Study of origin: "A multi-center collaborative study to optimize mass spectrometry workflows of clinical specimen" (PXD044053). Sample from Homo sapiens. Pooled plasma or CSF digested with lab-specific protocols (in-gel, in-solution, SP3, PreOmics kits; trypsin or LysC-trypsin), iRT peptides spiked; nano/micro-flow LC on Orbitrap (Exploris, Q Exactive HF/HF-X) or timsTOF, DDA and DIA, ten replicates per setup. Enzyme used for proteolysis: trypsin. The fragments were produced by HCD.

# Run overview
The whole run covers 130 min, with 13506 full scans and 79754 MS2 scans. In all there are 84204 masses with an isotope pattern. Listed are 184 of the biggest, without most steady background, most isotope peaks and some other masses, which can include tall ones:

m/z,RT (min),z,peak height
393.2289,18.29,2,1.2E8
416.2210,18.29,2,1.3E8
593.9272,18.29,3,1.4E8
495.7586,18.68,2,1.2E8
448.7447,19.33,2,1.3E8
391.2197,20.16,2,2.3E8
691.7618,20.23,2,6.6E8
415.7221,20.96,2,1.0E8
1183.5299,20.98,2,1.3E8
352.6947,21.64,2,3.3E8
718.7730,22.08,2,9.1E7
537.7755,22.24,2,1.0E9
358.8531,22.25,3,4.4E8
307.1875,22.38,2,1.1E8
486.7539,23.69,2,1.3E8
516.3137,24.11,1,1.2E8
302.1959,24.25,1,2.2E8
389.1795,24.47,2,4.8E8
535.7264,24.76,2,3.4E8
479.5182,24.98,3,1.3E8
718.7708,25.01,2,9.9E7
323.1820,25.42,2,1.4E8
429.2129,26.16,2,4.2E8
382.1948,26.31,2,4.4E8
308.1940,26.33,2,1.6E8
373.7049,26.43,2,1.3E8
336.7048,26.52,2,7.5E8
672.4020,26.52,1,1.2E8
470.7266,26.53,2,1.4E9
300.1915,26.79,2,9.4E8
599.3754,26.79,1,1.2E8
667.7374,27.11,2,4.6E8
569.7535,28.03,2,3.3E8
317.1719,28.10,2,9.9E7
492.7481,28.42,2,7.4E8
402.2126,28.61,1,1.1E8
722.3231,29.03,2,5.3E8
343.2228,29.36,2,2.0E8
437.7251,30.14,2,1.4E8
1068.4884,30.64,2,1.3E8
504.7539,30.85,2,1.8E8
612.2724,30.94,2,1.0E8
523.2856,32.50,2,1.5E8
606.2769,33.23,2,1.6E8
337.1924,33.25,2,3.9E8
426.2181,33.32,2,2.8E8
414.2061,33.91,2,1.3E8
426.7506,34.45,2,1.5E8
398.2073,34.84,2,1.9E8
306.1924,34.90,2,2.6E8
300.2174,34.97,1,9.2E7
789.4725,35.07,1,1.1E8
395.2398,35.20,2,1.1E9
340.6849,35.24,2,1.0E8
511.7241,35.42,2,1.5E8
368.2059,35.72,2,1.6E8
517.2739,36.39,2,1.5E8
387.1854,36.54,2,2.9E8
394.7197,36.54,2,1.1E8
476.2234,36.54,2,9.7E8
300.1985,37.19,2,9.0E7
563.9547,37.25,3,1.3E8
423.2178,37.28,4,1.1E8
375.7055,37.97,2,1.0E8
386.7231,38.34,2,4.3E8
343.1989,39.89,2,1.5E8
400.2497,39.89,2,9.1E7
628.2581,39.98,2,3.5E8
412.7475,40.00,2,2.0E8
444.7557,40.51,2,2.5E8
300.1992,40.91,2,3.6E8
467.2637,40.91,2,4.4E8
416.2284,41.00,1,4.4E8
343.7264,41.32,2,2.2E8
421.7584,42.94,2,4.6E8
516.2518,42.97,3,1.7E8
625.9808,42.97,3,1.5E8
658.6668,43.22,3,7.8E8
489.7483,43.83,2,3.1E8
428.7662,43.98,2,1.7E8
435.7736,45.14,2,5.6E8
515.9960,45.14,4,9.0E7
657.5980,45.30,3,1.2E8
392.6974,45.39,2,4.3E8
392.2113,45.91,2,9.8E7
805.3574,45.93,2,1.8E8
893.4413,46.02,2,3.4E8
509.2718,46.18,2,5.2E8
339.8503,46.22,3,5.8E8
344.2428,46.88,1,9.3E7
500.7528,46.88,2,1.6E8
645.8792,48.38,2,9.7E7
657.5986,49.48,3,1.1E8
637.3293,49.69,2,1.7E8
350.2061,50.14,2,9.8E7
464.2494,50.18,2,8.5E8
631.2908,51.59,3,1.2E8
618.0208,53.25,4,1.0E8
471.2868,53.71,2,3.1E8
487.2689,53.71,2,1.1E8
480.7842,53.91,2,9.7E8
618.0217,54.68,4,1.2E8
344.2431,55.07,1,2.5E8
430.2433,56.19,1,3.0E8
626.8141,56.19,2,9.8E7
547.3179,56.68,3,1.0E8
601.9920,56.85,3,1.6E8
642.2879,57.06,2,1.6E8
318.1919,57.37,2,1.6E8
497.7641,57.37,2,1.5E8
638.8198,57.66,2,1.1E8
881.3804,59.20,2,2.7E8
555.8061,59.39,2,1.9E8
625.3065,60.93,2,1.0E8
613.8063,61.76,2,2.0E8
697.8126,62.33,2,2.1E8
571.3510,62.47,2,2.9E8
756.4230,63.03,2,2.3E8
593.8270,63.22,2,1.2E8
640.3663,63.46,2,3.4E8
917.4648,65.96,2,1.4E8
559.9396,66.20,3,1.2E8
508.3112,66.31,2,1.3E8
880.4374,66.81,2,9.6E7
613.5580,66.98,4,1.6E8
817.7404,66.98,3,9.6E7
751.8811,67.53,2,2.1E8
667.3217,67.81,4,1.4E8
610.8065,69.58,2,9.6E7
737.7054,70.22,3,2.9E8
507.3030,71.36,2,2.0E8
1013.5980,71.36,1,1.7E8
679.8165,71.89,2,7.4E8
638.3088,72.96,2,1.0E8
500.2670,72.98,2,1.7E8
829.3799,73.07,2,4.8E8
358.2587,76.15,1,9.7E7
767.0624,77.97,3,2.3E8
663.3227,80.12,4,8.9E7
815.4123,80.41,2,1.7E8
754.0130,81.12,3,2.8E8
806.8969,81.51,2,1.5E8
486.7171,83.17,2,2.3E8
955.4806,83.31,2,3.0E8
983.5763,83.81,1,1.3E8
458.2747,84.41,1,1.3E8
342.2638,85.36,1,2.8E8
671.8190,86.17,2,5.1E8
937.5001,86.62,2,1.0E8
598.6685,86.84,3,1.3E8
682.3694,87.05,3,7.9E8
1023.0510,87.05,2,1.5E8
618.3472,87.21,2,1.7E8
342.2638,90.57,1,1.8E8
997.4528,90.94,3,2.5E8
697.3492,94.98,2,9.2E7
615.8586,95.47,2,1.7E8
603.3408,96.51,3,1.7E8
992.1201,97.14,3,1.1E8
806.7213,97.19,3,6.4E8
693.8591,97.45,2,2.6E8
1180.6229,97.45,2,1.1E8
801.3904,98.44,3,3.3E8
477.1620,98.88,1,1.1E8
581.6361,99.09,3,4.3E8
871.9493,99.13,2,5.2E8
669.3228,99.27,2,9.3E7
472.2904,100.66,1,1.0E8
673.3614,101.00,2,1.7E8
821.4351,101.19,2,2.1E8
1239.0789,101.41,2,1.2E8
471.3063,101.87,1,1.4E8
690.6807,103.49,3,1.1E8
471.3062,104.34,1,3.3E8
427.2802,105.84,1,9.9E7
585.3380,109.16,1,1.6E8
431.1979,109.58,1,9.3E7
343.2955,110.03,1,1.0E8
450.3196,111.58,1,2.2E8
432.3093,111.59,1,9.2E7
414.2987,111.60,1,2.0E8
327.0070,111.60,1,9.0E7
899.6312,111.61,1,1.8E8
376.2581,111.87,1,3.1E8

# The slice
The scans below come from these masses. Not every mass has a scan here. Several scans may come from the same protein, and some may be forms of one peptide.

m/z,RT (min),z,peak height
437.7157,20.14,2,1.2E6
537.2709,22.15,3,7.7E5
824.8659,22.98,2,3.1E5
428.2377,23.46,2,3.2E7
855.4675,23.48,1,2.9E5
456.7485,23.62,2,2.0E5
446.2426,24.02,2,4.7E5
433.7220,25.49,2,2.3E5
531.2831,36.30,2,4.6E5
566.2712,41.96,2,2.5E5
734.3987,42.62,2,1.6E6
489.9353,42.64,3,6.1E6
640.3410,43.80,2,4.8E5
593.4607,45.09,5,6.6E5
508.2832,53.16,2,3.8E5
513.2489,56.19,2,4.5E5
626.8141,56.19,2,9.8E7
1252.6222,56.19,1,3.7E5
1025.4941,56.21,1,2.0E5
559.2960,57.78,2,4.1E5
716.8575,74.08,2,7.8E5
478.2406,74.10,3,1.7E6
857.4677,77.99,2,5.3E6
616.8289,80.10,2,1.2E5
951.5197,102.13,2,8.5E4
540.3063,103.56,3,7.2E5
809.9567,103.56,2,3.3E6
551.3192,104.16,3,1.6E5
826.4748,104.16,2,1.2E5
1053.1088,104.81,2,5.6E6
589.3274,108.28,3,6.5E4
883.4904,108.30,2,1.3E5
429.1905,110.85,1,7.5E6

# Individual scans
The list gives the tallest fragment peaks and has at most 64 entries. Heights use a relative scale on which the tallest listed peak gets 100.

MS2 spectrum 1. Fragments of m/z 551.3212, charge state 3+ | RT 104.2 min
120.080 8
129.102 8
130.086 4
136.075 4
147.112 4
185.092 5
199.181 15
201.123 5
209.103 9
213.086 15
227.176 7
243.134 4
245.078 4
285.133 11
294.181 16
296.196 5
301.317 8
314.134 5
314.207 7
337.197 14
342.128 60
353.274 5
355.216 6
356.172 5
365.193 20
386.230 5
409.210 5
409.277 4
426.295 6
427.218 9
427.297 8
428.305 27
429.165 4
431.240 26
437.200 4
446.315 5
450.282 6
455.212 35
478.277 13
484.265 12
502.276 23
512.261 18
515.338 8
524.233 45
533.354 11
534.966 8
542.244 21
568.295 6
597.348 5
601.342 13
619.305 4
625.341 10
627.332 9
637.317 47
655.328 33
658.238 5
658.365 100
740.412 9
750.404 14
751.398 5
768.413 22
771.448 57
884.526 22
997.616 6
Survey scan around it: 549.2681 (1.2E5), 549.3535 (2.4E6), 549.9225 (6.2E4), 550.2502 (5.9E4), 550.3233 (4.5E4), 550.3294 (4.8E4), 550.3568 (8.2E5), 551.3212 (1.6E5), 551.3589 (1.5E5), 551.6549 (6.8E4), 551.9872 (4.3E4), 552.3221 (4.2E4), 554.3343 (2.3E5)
Peptide: PDEISILLLGVAHFK
Match confidence: 99%
From: Pigment epithelium-derived factor (SERPINF1, P36955)
Explained peaks:
120.08 → F immonium
129.10 → y(1)-18
130.09 → y(1)-17
147.11 → y(1)
185.09 → a(2)
199.18 → int(IL-28)
201.12 → int(IS)
209.10 → int(AH)
213.09 → b(2)
227.18 → int(IL)
243.13 → int(EI)
245.08 → int(DE)
285.13 → int(HF)
294.18 → y(2)
296.20 → int(ISI-18)
314.13 → a(3)
314.21 → int(ISI)
342.13 → b(3)
356.17 → int(AHF)
365.19 → int(GVAH)
386.23 → y(7)(2+)
427.22 → a(4)
431.24 → y(3)
437.20 → b(4)-18
455.21 → b(4)
484.27 → y(4)-18
502.28 → y(4)
524.23 → b(5)-18
542.24 → b(5)
601.34 → y(5)
627.33 → a(6)
637.32 → b(6)-18
655.33 → b(6)
658.37 → y(6)
740.41 → a(7)
750.40 → b(7)-18
768.41 → b(7)
771.45 → y(7)
884.53 → y(8)
997.62 → y(9)

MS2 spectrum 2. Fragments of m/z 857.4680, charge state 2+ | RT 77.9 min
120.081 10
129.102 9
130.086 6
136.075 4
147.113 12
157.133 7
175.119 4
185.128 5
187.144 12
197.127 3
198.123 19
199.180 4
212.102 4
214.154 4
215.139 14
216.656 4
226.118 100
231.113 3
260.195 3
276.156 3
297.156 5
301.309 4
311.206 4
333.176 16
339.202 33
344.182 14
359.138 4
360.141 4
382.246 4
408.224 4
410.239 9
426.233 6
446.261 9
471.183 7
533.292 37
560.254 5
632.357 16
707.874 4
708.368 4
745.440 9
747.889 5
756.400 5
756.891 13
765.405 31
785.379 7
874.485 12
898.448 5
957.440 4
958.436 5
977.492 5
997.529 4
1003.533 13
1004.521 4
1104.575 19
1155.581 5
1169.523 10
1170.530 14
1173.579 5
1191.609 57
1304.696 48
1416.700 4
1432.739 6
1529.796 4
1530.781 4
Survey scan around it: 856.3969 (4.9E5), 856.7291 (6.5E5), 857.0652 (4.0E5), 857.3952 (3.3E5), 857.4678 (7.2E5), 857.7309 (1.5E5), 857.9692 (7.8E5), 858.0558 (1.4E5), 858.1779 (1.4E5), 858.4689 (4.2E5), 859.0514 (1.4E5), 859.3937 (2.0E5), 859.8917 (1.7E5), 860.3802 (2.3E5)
Peptide: IAPQLSTEELVSLGEK
Match confidence: 99%
From: Afamin (AFM, P43652)
Explained peaks:
129.10 → y(1)-18
130.09 → y(1)-17
147.11 → y(1)
157.13 → a(2)
185.13 → b(2)
198.12 → int(PQ-28)
226.12 → int(PQ)
276.16 → y(2)
297.16 → int(APQ)
333.18 → y(3)
339.20 → int(PQL)
360.14 → int(TEE)
382.25 → a(4)
410.24 → b(4)
426.23 → int(PQLS)
446.26 → y(4)
533.29 → y(5)
632.36 → y(6)
707.87 → y(13)-18(2+)
708.37 → y(13)-17(2+)
745.44 → y(7)
756.40 → y(14)-18(2+)
756.89 → y(14)-17(2+)
765.41 → y(14)(2+)
874.49 → y(8)
1003.53 → y(9)
1104.58 → y(10)
1191.61 → y(11)
1304.70 → y(12)
1432.74 → y(13)
1529.80 → y(14)

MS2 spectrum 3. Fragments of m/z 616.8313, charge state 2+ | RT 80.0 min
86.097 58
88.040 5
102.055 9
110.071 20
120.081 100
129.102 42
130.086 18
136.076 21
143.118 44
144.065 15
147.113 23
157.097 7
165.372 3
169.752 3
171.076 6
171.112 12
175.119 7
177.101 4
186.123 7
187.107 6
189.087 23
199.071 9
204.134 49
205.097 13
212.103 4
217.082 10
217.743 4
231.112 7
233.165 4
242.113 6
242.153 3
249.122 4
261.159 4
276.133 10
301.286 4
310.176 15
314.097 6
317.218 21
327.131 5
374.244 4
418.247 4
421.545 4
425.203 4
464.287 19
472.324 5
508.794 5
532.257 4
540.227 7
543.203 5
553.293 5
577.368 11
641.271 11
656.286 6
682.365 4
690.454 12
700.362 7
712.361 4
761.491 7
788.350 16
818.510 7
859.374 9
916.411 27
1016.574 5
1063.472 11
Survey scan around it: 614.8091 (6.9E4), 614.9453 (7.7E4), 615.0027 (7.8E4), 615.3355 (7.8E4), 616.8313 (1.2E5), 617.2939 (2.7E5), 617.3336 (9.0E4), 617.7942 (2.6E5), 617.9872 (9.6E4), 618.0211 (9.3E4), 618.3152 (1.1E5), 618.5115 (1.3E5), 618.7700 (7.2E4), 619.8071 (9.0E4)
Peptide: DTD(-h2o)TGALLFIGK
Match confidence: 70%
Other contenders: DTDT(-h2o)GALLFIGK 20%
From: Pigment epithelium-derived factor (SERPINF1, P36955)
Explained peaks (top candidate):
86.10 → L/I immonium
88.04 → a(1)
120.08 → F immonium
129.10 → y(1)-18
130.09 → y(1)-17
143.12 → int(IG-28)
147.11 → y(1)
171.11 → int(IG)
186.12 → y(2)-18
187.11 → y(2)-17
189.09 → a(2)
199.07 → b(2)-18
204.13 → y(2)
217.08 → b(2)
233.17 → int(LF-28)
261.16 → int(LF)
314.10 → b(3)
317.22 → y(3)
327.13 → int(D(-h2o)TGA)
374.24 → int(LLF)
464.29 → y(4)
508.79 → y(10)(2+)
543.20 → b(6)
577.37 → y(5)
656.29 → b(7)
690.45 → y(6)
761.49 → y(7)
818.51 → y(8)
1016.57 → y(10)

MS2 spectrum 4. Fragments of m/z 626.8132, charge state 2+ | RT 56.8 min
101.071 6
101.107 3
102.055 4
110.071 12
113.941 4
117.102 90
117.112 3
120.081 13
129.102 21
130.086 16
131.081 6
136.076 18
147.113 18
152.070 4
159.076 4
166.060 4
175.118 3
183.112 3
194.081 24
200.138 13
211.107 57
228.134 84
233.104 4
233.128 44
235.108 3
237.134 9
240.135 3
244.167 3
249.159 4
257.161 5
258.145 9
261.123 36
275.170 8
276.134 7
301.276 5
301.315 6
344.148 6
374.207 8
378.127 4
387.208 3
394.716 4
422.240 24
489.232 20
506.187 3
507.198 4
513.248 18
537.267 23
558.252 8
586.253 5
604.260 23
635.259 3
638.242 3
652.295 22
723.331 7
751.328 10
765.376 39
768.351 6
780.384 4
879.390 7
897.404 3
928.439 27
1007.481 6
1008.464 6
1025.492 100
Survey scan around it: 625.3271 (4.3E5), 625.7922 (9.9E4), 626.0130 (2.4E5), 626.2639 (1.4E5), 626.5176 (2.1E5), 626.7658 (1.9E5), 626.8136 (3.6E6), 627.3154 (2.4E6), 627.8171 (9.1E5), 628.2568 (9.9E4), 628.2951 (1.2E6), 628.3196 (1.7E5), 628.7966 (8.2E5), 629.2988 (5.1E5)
Peptide: VQPYLDDFQK
Match confidence: 99%
From: Apolipoprotein A-I (APOA1, P02647)
Explained peaks:
101.07 → Q immonium
101.11 → K immonium
120.08 → F immonium
129.10 → y(1)-18
130.09 → y(1)-17
136.08 → Y immonium
147.11 → y(1)
200.14 → a(2)
211.11 → b(2)-17
228.13 → b(2)
233.13 → int(PY-28)
257.16 → y(2)-18
258.15 → y(2)-17
261.12 → int(PY)
275.17 → y(2)
276.13 → int(FQ)
344.15 → int(LDD)
374.21 → int(PYL)
378.13 → int(DDF)
422.24 → y(3)
489.23 → int(PYLD)
506.19 → int(DDFQ)
513.25 → y(8)(2+)
537.27 → y(4)
604.26 → int(PYLDD)
635.26 → y(5)-17
652.30 → y(5)
751.33 → int(PYLDDF)
765.38 → y(6)
928.44 → y(7)
1007.48 → y(8)-18
1008.46 → y(8)-17
1025.49 → y(8)

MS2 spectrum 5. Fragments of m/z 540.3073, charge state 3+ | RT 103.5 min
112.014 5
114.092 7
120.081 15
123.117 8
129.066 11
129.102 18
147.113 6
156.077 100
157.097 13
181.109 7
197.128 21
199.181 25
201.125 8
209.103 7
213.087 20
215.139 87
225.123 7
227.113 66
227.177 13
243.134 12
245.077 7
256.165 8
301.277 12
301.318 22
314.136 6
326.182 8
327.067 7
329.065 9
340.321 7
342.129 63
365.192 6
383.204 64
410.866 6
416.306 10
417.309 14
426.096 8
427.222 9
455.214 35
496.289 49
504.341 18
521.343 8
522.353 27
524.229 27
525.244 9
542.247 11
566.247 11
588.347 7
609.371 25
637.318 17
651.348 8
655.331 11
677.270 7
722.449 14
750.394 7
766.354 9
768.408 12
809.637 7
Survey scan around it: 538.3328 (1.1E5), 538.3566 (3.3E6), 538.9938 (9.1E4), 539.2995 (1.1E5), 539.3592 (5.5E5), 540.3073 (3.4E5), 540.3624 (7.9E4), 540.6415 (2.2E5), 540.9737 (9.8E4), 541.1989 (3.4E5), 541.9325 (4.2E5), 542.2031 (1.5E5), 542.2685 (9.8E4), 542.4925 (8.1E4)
Peptide: EIPDEISILLLGVAH
Match confidence: 99%
From: Pigment epithelium-derived factor (SERPINF1, P36955)
Explained peaks:
129.10 → int(GV-28)
156.08 → y(1)
157.10 → int(GV)
199.18 → int(IL-28)
201.13 → int(IS)
209.10 → y(2)-18
213.09 → int(PD)
215.14 → a(2)
225.12 → b(2)-18
227.11 → y(2)
227.18 → int(IL)
243.13 → b(2)
245.08 → int(DE)
326.18 → y(3)
342.13 → int(PDE)
365.19 → y(4)-18
383.20 → y(4)
427.22 → a(4)
455.21 → b(4)
496.29 → y(5)
542.25 → int(PDEIS)
566.25 → b(5)-18
609.37 → y(6)
655.33 → int(PDEISI)
722.45 → y(7)
766.35 → b(7)-18

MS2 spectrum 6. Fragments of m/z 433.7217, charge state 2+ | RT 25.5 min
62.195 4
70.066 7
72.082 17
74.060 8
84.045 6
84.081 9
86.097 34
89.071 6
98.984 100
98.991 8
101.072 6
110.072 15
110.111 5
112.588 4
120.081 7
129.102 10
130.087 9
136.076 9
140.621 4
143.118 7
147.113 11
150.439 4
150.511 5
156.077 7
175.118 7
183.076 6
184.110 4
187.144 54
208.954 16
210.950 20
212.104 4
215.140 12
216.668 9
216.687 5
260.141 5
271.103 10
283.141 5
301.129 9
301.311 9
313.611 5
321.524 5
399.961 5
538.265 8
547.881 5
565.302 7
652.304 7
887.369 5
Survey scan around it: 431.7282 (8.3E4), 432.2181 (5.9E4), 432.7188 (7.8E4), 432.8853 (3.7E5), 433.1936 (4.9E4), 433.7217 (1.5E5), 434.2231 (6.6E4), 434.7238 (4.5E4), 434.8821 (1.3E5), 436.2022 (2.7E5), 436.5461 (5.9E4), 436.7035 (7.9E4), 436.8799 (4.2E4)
Peptide: TINPAVDH
Match confidence: 50%
Other contenders: another sequence or form 50%
From: Afamin (AFM, P43652), if the peptide is right
Explained peaks:
70.07 → P immonium
72.08 → V immonium
74.06 → a(1)
86.10 → L/I immonium
110.07 → H immonium
156.08 → y(1)
187.14 → a(2)
212.10 → y(4)-18(2+)
215.14 → b(2)
271.10 → y(2)
283.14 → int(NPA)
538.27 → y(5)
652.30 → y(6)

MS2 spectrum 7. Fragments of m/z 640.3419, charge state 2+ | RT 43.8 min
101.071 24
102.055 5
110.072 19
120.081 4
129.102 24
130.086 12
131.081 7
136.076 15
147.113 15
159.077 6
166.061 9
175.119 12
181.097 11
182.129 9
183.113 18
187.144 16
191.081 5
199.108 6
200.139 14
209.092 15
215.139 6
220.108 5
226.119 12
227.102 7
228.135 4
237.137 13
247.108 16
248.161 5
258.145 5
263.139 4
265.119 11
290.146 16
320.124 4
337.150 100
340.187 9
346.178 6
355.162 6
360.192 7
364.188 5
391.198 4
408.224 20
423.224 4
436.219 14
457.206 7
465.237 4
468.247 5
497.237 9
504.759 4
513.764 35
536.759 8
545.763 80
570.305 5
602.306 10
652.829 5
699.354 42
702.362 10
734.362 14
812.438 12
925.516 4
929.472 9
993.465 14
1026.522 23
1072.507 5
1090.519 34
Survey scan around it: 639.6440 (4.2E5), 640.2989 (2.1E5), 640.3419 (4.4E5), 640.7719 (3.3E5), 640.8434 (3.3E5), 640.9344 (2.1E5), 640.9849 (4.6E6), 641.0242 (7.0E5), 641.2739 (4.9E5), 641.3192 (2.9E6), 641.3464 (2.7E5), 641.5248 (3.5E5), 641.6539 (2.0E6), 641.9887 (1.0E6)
Peptide: AGPELLPQQGGGR
Match confidence: 99%
From: VPS10 domain-containing receptor SorCS3 (SORCS3, Q9UPU3)
Explained peaks:
101.07 → a(2)
102.06 → E immonium
175.12 → y(1)
226.12 → b(3)
337.15 → b(4)-18
340.19 → int(PEL)
355.16 → b(4)
468.25 → b(5)
602.31 → y(6)
699.35 → y(7)
812.44 → y(8)
925.52 → y(9)

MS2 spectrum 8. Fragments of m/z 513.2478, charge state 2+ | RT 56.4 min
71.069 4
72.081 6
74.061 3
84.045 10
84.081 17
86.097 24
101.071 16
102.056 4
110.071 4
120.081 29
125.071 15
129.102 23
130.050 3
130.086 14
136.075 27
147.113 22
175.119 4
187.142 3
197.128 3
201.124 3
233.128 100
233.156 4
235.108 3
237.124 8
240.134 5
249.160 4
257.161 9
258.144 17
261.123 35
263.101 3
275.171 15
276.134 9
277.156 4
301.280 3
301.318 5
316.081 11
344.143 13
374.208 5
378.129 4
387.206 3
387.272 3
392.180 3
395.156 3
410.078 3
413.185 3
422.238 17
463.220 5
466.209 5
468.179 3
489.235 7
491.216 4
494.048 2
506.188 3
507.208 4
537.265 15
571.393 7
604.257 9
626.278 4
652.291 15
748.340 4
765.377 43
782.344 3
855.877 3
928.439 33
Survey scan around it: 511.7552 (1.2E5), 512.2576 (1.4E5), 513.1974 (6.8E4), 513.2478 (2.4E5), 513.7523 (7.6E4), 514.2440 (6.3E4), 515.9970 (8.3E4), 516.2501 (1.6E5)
Relative to scan 4, this peptide measures about 227.13 Da lighter. The two peak together, so the shorter may have broken off the longer in the ion source. Recurring here: that scan's y(1), y(2), y(3), y(4), y(5), y(6) and y(7).
Peptide: PYLDDFQK
Match confidence: 99%
From: Apolipoprotein A-I (APOA1, P02647)
Explained peaks:
84.05 → Q-17 immonium
84.08 → K-17 immonium
86.10 → L/I immonium
101.07 → Q immonium
120.08 → F immonium
129.10 → y(1)-18
130.09 → y(1)-17
136.08 → Y immonium
147.11 → y(1)
233.13 → a(2)
235.11 → int(DF-28)
249.16 → int(YL-28)
257.16 → y(2)-18
258.14 → y(2)-17
261.12 → b(2)
263.10 → int(DF)
275.17 → y(2)
276.13 → int(FQ)
277.16 → int(YL)
344.14 → int(LDD)
374.21 → b(3)
378.13 → int(DDF)
392.18 → int(YLD)
422.24 → y(3)
489.24 → b(4)
491.22 → int(LDDF)
506.19 → int(DDFQ)
507.21 → int(YLDD)
537.27 → y(4)
604.26 → b(5)
652.29 → y(5)
765.38 → y(6)
928.44 → y(7)

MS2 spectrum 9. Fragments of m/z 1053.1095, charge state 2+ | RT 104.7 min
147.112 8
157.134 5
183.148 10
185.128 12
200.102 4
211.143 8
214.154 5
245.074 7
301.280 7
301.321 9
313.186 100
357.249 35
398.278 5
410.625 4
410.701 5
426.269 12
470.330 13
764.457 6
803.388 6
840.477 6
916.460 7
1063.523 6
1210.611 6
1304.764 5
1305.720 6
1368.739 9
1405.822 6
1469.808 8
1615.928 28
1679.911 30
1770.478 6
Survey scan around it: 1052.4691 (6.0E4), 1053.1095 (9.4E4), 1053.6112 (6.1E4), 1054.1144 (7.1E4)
Peptide: IAQLPLTGSM(ox)SIIFFLPLK
Match confidence: 99%
From: Pigment epithelium-derived factor (SERPINF1, P36955)
Explained peaks:
147.11 → y(1)
157.13 → a(2)
183.15 → int(LP-28)
185.13 → b(2)
200.10 → int(AQ)
211.14 → int(LP)
313.19 → b(3)
357.25 → y(3)
398.28 → a(4)
426.27 → b(4)
470.33 → y(4)
764.46 → y(6)
840.48 → y(15)(2+)
1304.76 → y(12)-64
1368.74 → y(12)
1469.81 → y(13)
1679.91 → y(15)

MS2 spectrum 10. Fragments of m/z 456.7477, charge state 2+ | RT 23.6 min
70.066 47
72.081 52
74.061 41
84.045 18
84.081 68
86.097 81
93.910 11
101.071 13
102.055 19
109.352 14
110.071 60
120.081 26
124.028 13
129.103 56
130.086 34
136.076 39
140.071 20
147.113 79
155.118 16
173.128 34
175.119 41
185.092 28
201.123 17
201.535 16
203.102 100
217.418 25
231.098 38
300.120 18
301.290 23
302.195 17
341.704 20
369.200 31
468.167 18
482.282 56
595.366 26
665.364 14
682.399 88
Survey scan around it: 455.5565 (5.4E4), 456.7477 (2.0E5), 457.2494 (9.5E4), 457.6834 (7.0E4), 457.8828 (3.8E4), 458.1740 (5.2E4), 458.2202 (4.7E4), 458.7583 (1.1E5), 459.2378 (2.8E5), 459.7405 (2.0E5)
Peptide: TESIIH(cam)R
Match confidence: 90%
From: Pigment epithelium-derived factor (SERPINF1, P36955)
Explained peaks:
74.06 → a(1)
84.05 → E-18 immonium
86.10 → L/I immonium
102.06 → E immonium
110.07 → H immonium
173.13 → int(SI-28)
175.12 → y(1)
201.12 → int(SI)
203.10 → a(2)
231.10 → b(2)
300.12 → b(3)-18
341.70 → y(5)(2+)
369.20 → y(2)
482.28 → y(3)
595.37 → y(4)
682.40 → y(5)

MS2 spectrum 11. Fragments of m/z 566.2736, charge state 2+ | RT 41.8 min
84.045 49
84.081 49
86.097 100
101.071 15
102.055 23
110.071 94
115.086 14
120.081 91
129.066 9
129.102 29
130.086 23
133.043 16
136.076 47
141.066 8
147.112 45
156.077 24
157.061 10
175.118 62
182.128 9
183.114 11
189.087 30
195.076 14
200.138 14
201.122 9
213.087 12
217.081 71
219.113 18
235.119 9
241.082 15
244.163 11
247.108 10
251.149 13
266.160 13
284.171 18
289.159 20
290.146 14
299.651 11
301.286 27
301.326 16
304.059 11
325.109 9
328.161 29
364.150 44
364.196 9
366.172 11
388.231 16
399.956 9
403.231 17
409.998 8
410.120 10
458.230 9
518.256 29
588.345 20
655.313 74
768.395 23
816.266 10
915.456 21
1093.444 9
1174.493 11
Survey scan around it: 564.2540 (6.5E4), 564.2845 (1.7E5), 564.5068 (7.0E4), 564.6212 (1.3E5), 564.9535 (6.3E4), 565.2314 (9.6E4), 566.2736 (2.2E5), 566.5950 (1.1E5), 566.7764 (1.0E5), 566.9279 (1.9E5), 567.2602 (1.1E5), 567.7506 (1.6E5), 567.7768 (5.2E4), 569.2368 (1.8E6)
Peptide: SEFIHDIDR
Match confidence: 99%
From: Pigment epithelium-derived factor (SERPINF1, P36955)
Explained peaks:
84.05 → E-18 immonium
86.10 → L/I immonium
102.06 → E immonium
110.07 → H immonium
120.08 → F immonium
175.12 → y(1)
189.09 → a(2)
217.08 → b(2)
251.15 → int(IH)
290.15 → y(2)
328.16 → y(5)(2+)
364.15 → b(3)
403.23 → y(3)
518.26 → y(4)
655.31 → y(5)
768.40 → y(6)
915.46 → y(7)

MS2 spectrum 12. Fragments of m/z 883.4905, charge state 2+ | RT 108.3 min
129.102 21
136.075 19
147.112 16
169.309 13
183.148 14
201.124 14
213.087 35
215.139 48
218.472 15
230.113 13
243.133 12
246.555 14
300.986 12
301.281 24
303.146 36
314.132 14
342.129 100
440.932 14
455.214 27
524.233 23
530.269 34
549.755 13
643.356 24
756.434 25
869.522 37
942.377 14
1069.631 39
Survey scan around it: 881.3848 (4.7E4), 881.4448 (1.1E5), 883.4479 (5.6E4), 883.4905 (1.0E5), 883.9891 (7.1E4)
Against scan 5, this peptide measures about 147.07 Da heavier. The peaks in common include scan 5's b(2) and b(4). Moved by the same mass: scan 5's y(1) to 303.15 (y(2) here), y(4) to 530.27 (y(5) here), y(5) to 643.36 (y(6) here), y(6) to 756.43 (y(7) here), y(7) to 869.52 (y(8) here).
Peptide: EIPDEISILLLGVAHF
Match confidence: 99%
From: Pigment epithelium-derived factor (SERPINF1, P36955)
Explained peaks:
201.12 → int(IS)
213.09 → int(PD)
215.14 → a(2)
243.13 → b(2)
303.15 → y(2)
342.13 → int(PDE)
455.21 → b(4)
530.27 → y(5)
643.36 → y(6)
756.43 → y(7)
869.52 → y(8)
1069.63 → y(10)

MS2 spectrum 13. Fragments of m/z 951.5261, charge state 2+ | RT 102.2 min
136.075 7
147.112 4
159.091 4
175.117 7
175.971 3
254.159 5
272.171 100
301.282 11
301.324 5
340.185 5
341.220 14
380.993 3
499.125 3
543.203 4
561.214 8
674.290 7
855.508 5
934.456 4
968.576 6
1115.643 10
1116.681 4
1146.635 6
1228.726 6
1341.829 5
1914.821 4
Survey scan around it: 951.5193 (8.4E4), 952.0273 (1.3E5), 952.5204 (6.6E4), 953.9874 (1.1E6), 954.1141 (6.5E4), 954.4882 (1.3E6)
Peptide: DTDTGALLFIGK(cam)ILDPR
Match confidence: 35%
Other contenders: another sequence or form 65%
From: Pigment epithelium-derived factor (SERPINF1, P36955), if the peptide is right
Explained peaks:
175.12 → y(1)
254.16 → y(2)-18
272.17 → y(2)
543.20 → b(6)-18
561.21 → b(6)
674.29 → b(7)
855.51 → y(7)
934.46 → b(9)
968.58 → y(8)
1115.64 → y(9)
1228.73 → y(10)
1341.83 → y(11)

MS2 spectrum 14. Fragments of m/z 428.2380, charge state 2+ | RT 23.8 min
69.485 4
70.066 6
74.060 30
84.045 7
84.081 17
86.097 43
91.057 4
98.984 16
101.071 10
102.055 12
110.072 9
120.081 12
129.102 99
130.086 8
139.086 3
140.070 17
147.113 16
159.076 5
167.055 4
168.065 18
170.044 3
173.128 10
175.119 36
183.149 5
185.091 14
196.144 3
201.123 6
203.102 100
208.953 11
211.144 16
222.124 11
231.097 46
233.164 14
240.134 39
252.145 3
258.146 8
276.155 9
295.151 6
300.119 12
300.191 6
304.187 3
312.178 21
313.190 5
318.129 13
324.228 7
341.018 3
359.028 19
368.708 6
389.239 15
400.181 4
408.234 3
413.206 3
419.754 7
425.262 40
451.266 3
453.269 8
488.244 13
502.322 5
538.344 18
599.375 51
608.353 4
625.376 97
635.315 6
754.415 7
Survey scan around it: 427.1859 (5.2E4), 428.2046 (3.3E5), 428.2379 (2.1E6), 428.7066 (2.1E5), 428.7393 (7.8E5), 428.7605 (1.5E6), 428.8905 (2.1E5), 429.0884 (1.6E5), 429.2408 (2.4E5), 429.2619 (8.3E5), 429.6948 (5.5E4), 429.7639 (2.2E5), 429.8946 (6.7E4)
Relative to scan 10, the neutral mass is about 57.02 Da lighter. Recurring here: scan 10's b(2) and y(1). Shifted by that mass, divided by the ion's charge: scan 10's y(2) to 312.18, y(3) to 425.26, y(4) to 538.34, y(5) to 625.38, y(5)(2+) to 313.19.
Peptide: TESIIHR
Match confidence: 99%
From: Pigment epithelium-derived factor (SERPINF1, P36955)
Explained peaks:
74.06 → a(1)
84.05 → E-18 immonium
86.10 → L/I immonium
102.06 → E immonium
110.07 → H immonium
173.13 → int(SI-28)
175.12 → y(1)
201.12 → int(SI)
203.10 → a(2)
231.10 → b(2)
295.15 → y(2)-17
300.12 → b(3)-18
304.19 → y(5)-18(2+)
312.18 → y(2)
313.19 → y(5)(2+)
318.13 → b(3)
368.71 → y(6)-18(2+)
408.23 → y(3)-17
413.21 → b(4)-18
425.26 → y(3)
451.27 → int(SIIH)
538.34 → y(4)
608.35 → y(5)-17
625.38 → y(5)
754.42 → y(6)

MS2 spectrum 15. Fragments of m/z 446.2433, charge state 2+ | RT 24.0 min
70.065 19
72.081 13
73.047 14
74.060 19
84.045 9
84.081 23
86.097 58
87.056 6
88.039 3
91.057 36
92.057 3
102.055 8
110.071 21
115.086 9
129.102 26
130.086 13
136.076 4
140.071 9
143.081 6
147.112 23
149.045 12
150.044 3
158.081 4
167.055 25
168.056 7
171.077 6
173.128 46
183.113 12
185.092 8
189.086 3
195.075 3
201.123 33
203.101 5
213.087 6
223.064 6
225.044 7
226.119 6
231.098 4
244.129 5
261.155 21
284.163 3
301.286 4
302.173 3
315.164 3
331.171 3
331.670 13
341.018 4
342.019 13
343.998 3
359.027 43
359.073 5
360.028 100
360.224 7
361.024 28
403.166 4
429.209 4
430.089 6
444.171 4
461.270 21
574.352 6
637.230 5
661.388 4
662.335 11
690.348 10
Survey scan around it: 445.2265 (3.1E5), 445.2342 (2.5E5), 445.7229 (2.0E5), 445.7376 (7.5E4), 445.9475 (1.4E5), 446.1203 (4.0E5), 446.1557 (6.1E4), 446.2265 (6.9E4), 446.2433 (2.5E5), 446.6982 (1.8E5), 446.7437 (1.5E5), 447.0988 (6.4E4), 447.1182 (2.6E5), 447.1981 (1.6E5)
Peptide: ETSLTVNK
Match confidence: 99%
From: Proteoglycan 4 (PRG4, Q92954)
Explained peaks:
72.08 → V immonium
74.06 → T immonium
84.05 → E-18 immonium
84.08 → K-17 immonium
86.10 → L/I immonium
87.06 → N immonium
102.06 → a(1)
129.10 → y(1)-18
130.09 → y(1)-17
147.11 → y(1)
203.10 → a(2)
213.09 → b(2)-18
231.10 → b(2)
244.13 → y(2)-17
261.16 → y(2)
315.16 → int(TVN)
360.22 → y(3)
461.27 → y(4)
574.35 → y(5)
661.39 → y(6)

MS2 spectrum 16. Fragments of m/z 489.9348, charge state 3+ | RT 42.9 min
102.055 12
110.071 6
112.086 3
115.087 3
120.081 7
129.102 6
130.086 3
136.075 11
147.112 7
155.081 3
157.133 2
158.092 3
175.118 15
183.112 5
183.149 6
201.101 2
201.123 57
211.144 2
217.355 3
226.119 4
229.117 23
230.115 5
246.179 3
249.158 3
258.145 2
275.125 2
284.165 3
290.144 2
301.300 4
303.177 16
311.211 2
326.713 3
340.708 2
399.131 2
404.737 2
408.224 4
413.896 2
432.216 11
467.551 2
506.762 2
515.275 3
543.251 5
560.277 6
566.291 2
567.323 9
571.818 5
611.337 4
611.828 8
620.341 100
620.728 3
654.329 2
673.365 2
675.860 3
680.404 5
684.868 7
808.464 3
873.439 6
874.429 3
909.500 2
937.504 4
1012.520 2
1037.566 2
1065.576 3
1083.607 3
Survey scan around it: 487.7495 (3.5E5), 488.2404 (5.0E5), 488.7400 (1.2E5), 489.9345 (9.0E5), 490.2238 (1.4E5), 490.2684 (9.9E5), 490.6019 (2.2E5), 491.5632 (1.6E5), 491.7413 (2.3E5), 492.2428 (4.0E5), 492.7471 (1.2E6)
Peptide: VEPLRAELQEGAR
Match confidence: 99%
From: Apolipoprotein A-I (APOA1, P02647)
Explained peaks:
102.06 → E immonium
112.09 → R-17 immonium
158.09 → y(1)-17
175.12 → y(1)
183.15 → int(PL-28)
201.12 → a(2)
211.14 → int(PL)
229.12 → b(2)
303.18 → y(3)
413.90 → y(11)(3+)
432.22 → y(4)
506.76 → y(9)-17(2+)
515.28 → y(9)(2+)
543.25 → y(5)-17
560.28 → y(5)
567.32 → int(PLRAE)
571.82 → y(10)(2+)
611.34 → y(11)-18(2+)
611.83 → b(11)(2+)
620.34 → y(11)(2+)
673.37 → y(6)
675.86 → y(12)-18(2+)
680.40 → int(PLRAEL)
684.87 → y(12)(2+)
873.44 → y(8)
1012.52 → y(9)-17

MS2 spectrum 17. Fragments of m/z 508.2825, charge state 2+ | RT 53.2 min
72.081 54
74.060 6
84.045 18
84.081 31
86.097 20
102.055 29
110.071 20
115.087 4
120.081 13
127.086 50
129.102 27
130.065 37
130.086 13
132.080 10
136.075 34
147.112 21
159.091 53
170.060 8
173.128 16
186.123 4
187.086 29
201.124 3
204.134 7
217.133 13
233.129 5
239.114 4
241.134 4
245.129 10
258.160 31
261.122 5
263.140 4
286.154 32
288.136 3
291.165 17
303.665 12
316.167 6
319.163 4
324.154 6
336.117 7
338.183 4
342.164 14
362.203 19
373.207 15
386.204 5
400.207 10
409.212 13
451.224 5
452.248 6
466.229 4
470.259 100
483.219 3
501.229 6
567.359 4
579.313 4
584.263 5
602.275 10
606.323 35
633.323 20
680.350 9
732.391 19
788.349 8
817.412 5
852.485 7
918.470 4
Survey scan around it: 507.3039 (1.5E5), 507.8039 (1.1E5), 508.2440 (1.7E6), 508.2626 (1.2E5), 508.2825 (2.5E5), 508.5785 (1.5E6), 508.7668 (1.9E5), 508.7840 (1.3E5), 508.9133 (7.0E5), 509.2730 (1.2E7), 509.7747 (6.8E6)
Peptide: YGDLLGHLK
Match confidence: 90%
From: Bis(monoacylglycero)phosphate synthase CLN5 (CLN5, O75503)
Explained peaks:
84.08 → K-17 immonium
86.10 → L/I immonium
110.07 → H immonium
129.10 → y(1)-18
130.09 → y(1)-17
136.08 → Y immonium
147.11 → y(1)
336.12 → b(3)
567.36 → y(5)
852.49 → y(8)

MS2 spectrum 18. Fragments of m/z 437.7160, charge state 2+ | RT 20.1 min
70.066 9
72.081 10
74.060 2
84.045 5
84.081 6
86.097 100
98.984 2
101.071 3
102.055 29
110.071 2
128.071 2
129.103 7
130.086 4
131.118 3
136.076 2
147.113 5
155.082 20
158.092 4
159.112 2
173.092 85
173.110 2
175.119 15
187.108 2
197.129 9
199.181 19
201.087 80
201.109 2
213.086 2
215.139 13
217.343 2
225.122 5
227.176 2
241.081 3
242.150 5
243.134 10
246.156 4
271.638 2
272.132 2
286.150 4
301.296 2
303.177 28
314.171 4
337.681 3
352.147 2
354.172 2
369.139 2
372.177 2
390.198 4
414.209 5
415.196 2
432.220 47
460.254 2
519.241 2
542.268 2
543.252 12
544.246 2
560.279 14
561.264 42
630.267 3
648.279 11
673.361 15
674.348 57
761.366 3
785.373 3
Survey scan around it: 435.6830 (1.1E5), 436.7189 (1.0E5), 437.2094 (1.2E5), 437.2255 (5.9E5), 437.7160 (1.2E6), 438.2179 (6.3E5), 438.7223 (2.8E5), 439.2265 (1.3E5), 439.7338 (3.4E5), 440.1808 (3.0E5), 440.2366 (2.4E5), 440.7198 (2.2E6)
Against scan 16, this peptide measures about 593.37 Da lighter. Shared peaks include that scan's y(1), y(3) and y(4).
Peptide: AELQ(deam)EGAR
Match confidence: 99%
From: Apolipoprotein A-I (APOA1, P02647)
Explained peaks:
84.05 → E-18 immonium
86.10 → L/I immonium
102.06 → E immonium
158.09 → y(1)-17
173.09 → a(2)
175.12 → y(1)
201.09 → b(2)
215.14 → int(EL-28)
225.12 → int(EL-18)
243.13 → int(EL)
246.16 → y(2)
272.13 → y(5)-18(2+)
286.15 → y(3)-17
303.18 → y(3)
314.17 → b(3)
337.68 → y(6)(2+)
372.18 → int(ELQ(deam))
414.21 → y(4)-18
415.20 → y(4)-17
432.22 → y(4)
543.25 → y(5)-18
561.26 → y(5)
674.35 → y(6)
785.37 → y(7)-18

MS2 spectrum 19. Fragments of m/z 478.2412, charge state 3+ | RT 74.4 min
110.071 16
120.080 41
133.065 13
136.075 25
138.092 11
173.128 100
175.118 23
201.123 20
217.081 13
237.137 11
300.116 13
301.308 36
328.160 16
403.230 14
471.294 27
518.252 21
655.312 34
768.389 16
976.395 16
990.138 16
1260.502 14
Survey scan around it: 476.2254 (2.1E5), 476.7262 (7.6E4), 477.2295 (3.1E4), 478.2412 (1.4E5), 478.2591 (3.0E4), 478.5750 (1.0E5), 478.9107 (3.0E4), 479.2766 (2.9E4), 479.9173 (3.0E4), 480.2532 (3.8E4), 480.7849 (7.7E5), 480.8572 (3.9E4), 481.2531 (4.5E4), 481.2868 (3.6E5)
Against scan 11, this peptide measures about 301.17 Da heavier. Shared peaks include scan 11's y(1), y(3), y(5), y(5)(2+) and y(6). Moved by the same mass: scan 11's b(2) to 518.25 (b(5) here).
Peptide: SLTSEFIHDIDR
Match confidence: 99%
From: Pigment epithelium-derived factor (SERPINF1, P36955)
Explained peaks:
110.07 → H immonium
120.08 → F immonium
173.13 → a(2)
175.12 → y(1)
201.12 → b(2)
217.08 → int(SE)
328.16 → y(5)(2+)
403.23 → y(3)
518.25 → b(5)
655.31 → y(5)
768.39 → y(6)

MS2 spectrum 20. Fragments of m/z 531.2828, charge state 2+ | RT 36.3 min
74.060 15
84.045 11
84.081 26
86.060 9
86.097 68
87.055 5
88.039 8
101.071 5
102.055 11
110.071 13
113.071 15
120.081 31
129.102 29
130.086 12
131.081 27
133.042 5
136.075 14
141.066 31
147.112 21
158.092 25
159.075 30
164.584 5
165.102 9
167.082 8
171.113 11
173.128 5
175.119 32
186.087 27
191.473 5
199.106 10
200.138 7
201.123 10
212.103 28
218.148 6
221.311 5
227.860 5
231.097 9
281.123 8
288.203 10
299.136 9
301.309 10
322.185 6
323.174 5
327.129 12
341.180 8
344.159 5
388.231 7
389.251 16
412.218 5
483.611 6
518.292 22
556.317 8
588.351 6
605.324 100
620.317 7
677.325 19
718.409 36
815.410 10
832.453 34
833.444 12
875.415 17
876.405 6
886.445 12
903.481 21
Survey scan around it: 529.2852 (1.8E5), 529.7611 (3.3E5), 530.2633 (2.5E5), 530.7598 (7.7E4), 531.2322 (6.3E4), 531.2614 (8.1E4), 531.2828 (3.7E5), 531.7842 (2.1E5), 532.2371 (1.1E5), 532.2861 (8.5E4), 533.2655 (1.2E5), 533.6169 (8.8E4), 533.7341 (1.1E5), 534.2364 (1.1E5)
Peptide: GTANLSETIR
Match confidence: 99%
From: Tyrosine-protein phosphatase non-receptor type substrate 1 (SIRPA, P78324) (or a close relative)
Explained peaks:
74.06 → T immonium
84.05 → E-18 immonium
86.10 → L/I immonium
87.06 → N immonium
102.06 → E immonium
131.08 → a(2)
141.07 → b(2)-18
158.09 → y(1)-17
159.08 → b(2)
173.13 → int(LS-28)
175.12 → y(1)
186.09 → int(AN)
201.12 → int(LS)
212.10 → b(3)-18
231.10 → int(ET)
288.20 → y(2)
327.13 → b(4)-17
344.16 → b(4)
389.25 → y(3)
518.29 → y(4)
605.32 → y(5)
718.41 → y(6)
832.45 → y(7)
903.48 → y(8)

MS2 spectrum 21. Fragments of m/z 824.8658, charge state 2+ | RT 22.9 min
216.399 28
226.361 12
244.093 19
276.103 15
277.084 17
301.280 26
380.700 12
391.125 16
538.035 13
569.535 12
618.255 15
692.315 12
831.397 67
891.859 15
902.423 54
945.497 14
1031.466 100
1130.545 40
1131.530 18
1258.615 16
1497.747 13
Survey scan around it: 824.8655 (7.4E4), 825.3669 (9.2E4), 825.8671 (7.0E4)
Peptide: GGEM(ox)QVEAGGTSPAGER
Match confidence: 90%
From: VPS10 domain-containing receptor SorCS3 (SORCS3, Q9UPU3)
Explained peaks:
244.09 → b(3)
276.10 → int(M(ox)Q)
277.08 → int(EM(ox))
391.13 → b(4)
618.26 → b(6)
831.40 → y(9)
902.42 → y(10)
1031.47 → y(11)
1130.55 → y(12)
1258.62 → y(13)

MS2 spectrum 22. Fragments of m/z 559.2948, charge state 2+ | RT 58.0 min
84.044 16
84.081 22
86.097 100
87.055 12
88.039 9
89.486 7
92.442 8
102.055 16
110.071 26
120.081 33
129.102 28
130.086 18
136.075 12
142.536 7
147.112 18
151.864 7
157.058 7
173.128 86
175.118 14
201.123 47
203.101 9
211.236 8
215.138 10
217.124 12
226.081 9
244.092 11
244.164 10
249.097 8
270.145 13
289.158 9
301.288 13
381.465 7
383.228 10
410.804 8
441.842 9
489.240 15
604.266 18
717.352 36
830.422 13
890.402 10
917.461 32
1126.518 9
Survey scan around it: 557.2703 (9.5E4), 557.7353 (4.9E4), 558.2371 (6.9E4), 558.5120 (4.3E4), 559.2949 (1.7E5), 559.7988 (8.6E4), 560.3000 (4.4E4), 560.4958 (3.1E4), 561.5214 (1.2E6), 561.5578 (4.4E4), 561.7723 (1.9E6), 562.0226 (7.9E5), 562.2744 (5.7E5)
Peptide: SLSLLDAENR
Match confidence: 99%
From: Immunoglobulin superfamily member 21 (IGSF21, Q96ID5)
Explained peaks:
84.04 → E-18 immonium
86.10 → L/I immonium
87.06 → N immonium
88.04 → D immonium
102.06 → E immonium
173.13 → a(2)
175.12 → y(1)
201.12 → b(2)
226.08 → int(EN-18)
244.09 → int(EN)
270.15 → b(3)-18
289.16 → y(2)
383.23 → b(4)-18
489.24 → y(4)
604.27 → y(5)
717.35 → y(6)
830.42 → y(7)
917.46 → y(8)

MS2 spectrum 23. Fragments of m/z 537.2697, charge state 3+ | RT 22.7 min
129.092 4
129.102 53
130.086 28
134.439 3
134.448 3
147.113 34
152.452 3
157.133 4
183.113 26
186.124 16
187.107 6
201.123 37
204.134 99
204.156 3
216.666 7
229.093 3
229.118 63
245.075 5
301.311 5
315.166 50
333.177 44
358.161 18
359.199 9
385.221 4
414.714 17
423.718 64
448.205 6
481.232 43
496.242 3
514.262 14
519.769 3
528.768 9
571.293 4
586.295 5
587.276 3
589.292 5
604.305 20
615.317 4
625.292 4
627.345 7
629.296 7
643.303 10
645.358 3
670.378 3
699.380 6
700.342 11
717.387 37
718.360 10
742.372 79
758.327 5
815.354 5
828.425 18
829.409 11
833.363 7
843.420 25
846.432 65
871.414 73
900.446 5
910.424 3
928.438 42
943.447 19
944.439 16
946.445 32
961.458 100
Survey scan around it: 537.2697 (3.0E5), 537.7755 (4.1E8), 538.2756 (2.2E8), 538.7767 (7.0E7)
Peptide: none found
Some peaks fit a peptide that may have been co-isolated: LDELRDEGK (2+, m/z 537.78): y(1) 147.11, y(2) 204.13, b(2) 229.12, y(3) 333.18, b(3) 358.16, y(4) 448.21, y(5) 604.31, b(5) 627.35, y(6) 717.39, b(6) 742.37, y(7) 846.43, b(7) 871.41, b(8) 928.44, y(8) 961.46

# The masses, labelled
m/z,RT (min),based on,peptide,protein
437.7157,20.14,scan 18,AELQ(deam)EGAR,APOA1
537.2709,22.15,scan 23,not assigned,-
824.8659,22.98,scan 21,GGEM(ox)QVEAGGTSPAGER,SORCS3
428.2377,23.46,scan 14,TESIIHR,SERPINF1
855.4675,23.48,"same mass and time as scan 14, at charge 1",TESIIHR,SERPINF1
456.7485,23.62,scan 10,TESIIH(cam)R,SERPINF1
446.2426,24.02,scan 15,ETSLTVNK,PRG4
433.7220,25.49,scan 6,TINPAVDH (only a guess),"AFM, if the peptide is right"
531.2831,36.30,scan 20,GTANLSETIR,SIRPA (or a close relative)
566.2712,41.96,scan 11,SEFIHDIDR,SERPINF1
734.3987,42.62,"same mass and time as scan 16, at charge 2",VEPLRAELQEGAR,APOA1
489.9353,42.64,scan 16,VEPLRAELQEGAR,APOA1
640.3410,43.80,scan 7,AGPELLPQQGGGR,SORCS3
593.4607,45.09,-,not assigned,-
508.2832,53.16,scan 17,YGDLLGHLK,CLN5
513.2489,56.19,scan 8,PYLDDFQK,APOA1
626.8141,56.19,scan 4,VQPYLDDFQK,APOA1
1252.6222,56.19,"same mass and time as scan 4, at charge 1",VQPYLDDFQK,APOA1
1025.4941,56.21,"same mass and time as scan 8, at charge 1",PYLDDFQK,APOA1
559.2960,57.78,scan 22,SLSLLDAENR,IGSF21
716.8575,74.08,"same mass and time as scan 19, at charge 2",SLTSEFIHDIDR,SERPINF1
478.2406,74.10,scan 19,SLTSEFIHDIDR,SERPINF1
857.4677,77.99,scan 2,IAPQLSTEELVSLGEK,AFM
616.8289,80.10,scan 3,DTD(-h2o)TGALLFIGK (site uncertain),SERPINF1
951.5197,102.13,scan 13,DTDTGALLFIGK(cam)ILDPR (only a guess),"SERPINF1, if the peptide is right"
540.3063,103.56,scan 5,EIPDEISILLLGVAH,SERPINF1
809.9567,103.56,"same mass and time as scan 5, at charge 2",EIPDEISILLLGVAH,SERPINF1
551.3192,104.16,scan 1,PDEISILLLGVAHFK,SERPINF1
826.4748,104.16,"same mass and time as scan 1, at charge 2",PDEISILLLGVAHFK,SERPINF1
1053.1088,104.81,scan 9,IAQLPLTGSM(ox)SIIFFLPLK,SERPINF1
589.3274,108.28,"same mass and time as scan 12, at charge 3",EIPDEISILLLGVAHF,SERPINF1
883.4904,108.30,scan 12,EIPDEISILLLGVAHF,SERPINF1
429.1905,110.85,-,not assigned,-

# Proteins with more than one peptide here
- Scans 1, 3, 5, 9, 10, 11, 12, 14 and 19: 8 peptides of Pigment epithelium-derived factor (SERPINF1, P36955). These scans cover residues 100-106, 198-214, 263-281, 292-303 and 400-411 of its 418 residues. Scan 13 may belong here too.
- Scans 4, 8, 16 and 18: 4 peptides of Apolipoprotein A-I (APOA1, P02647). These scans cover residues 121-130 and 143-155 of its 267 residues.
- Scans 7 and 21: 2 peptides of VPS10 domain-containing receptor SorCS3 (SORCS3, Q9UPU3). These scans cover residues 85-114 of its 1222 residues.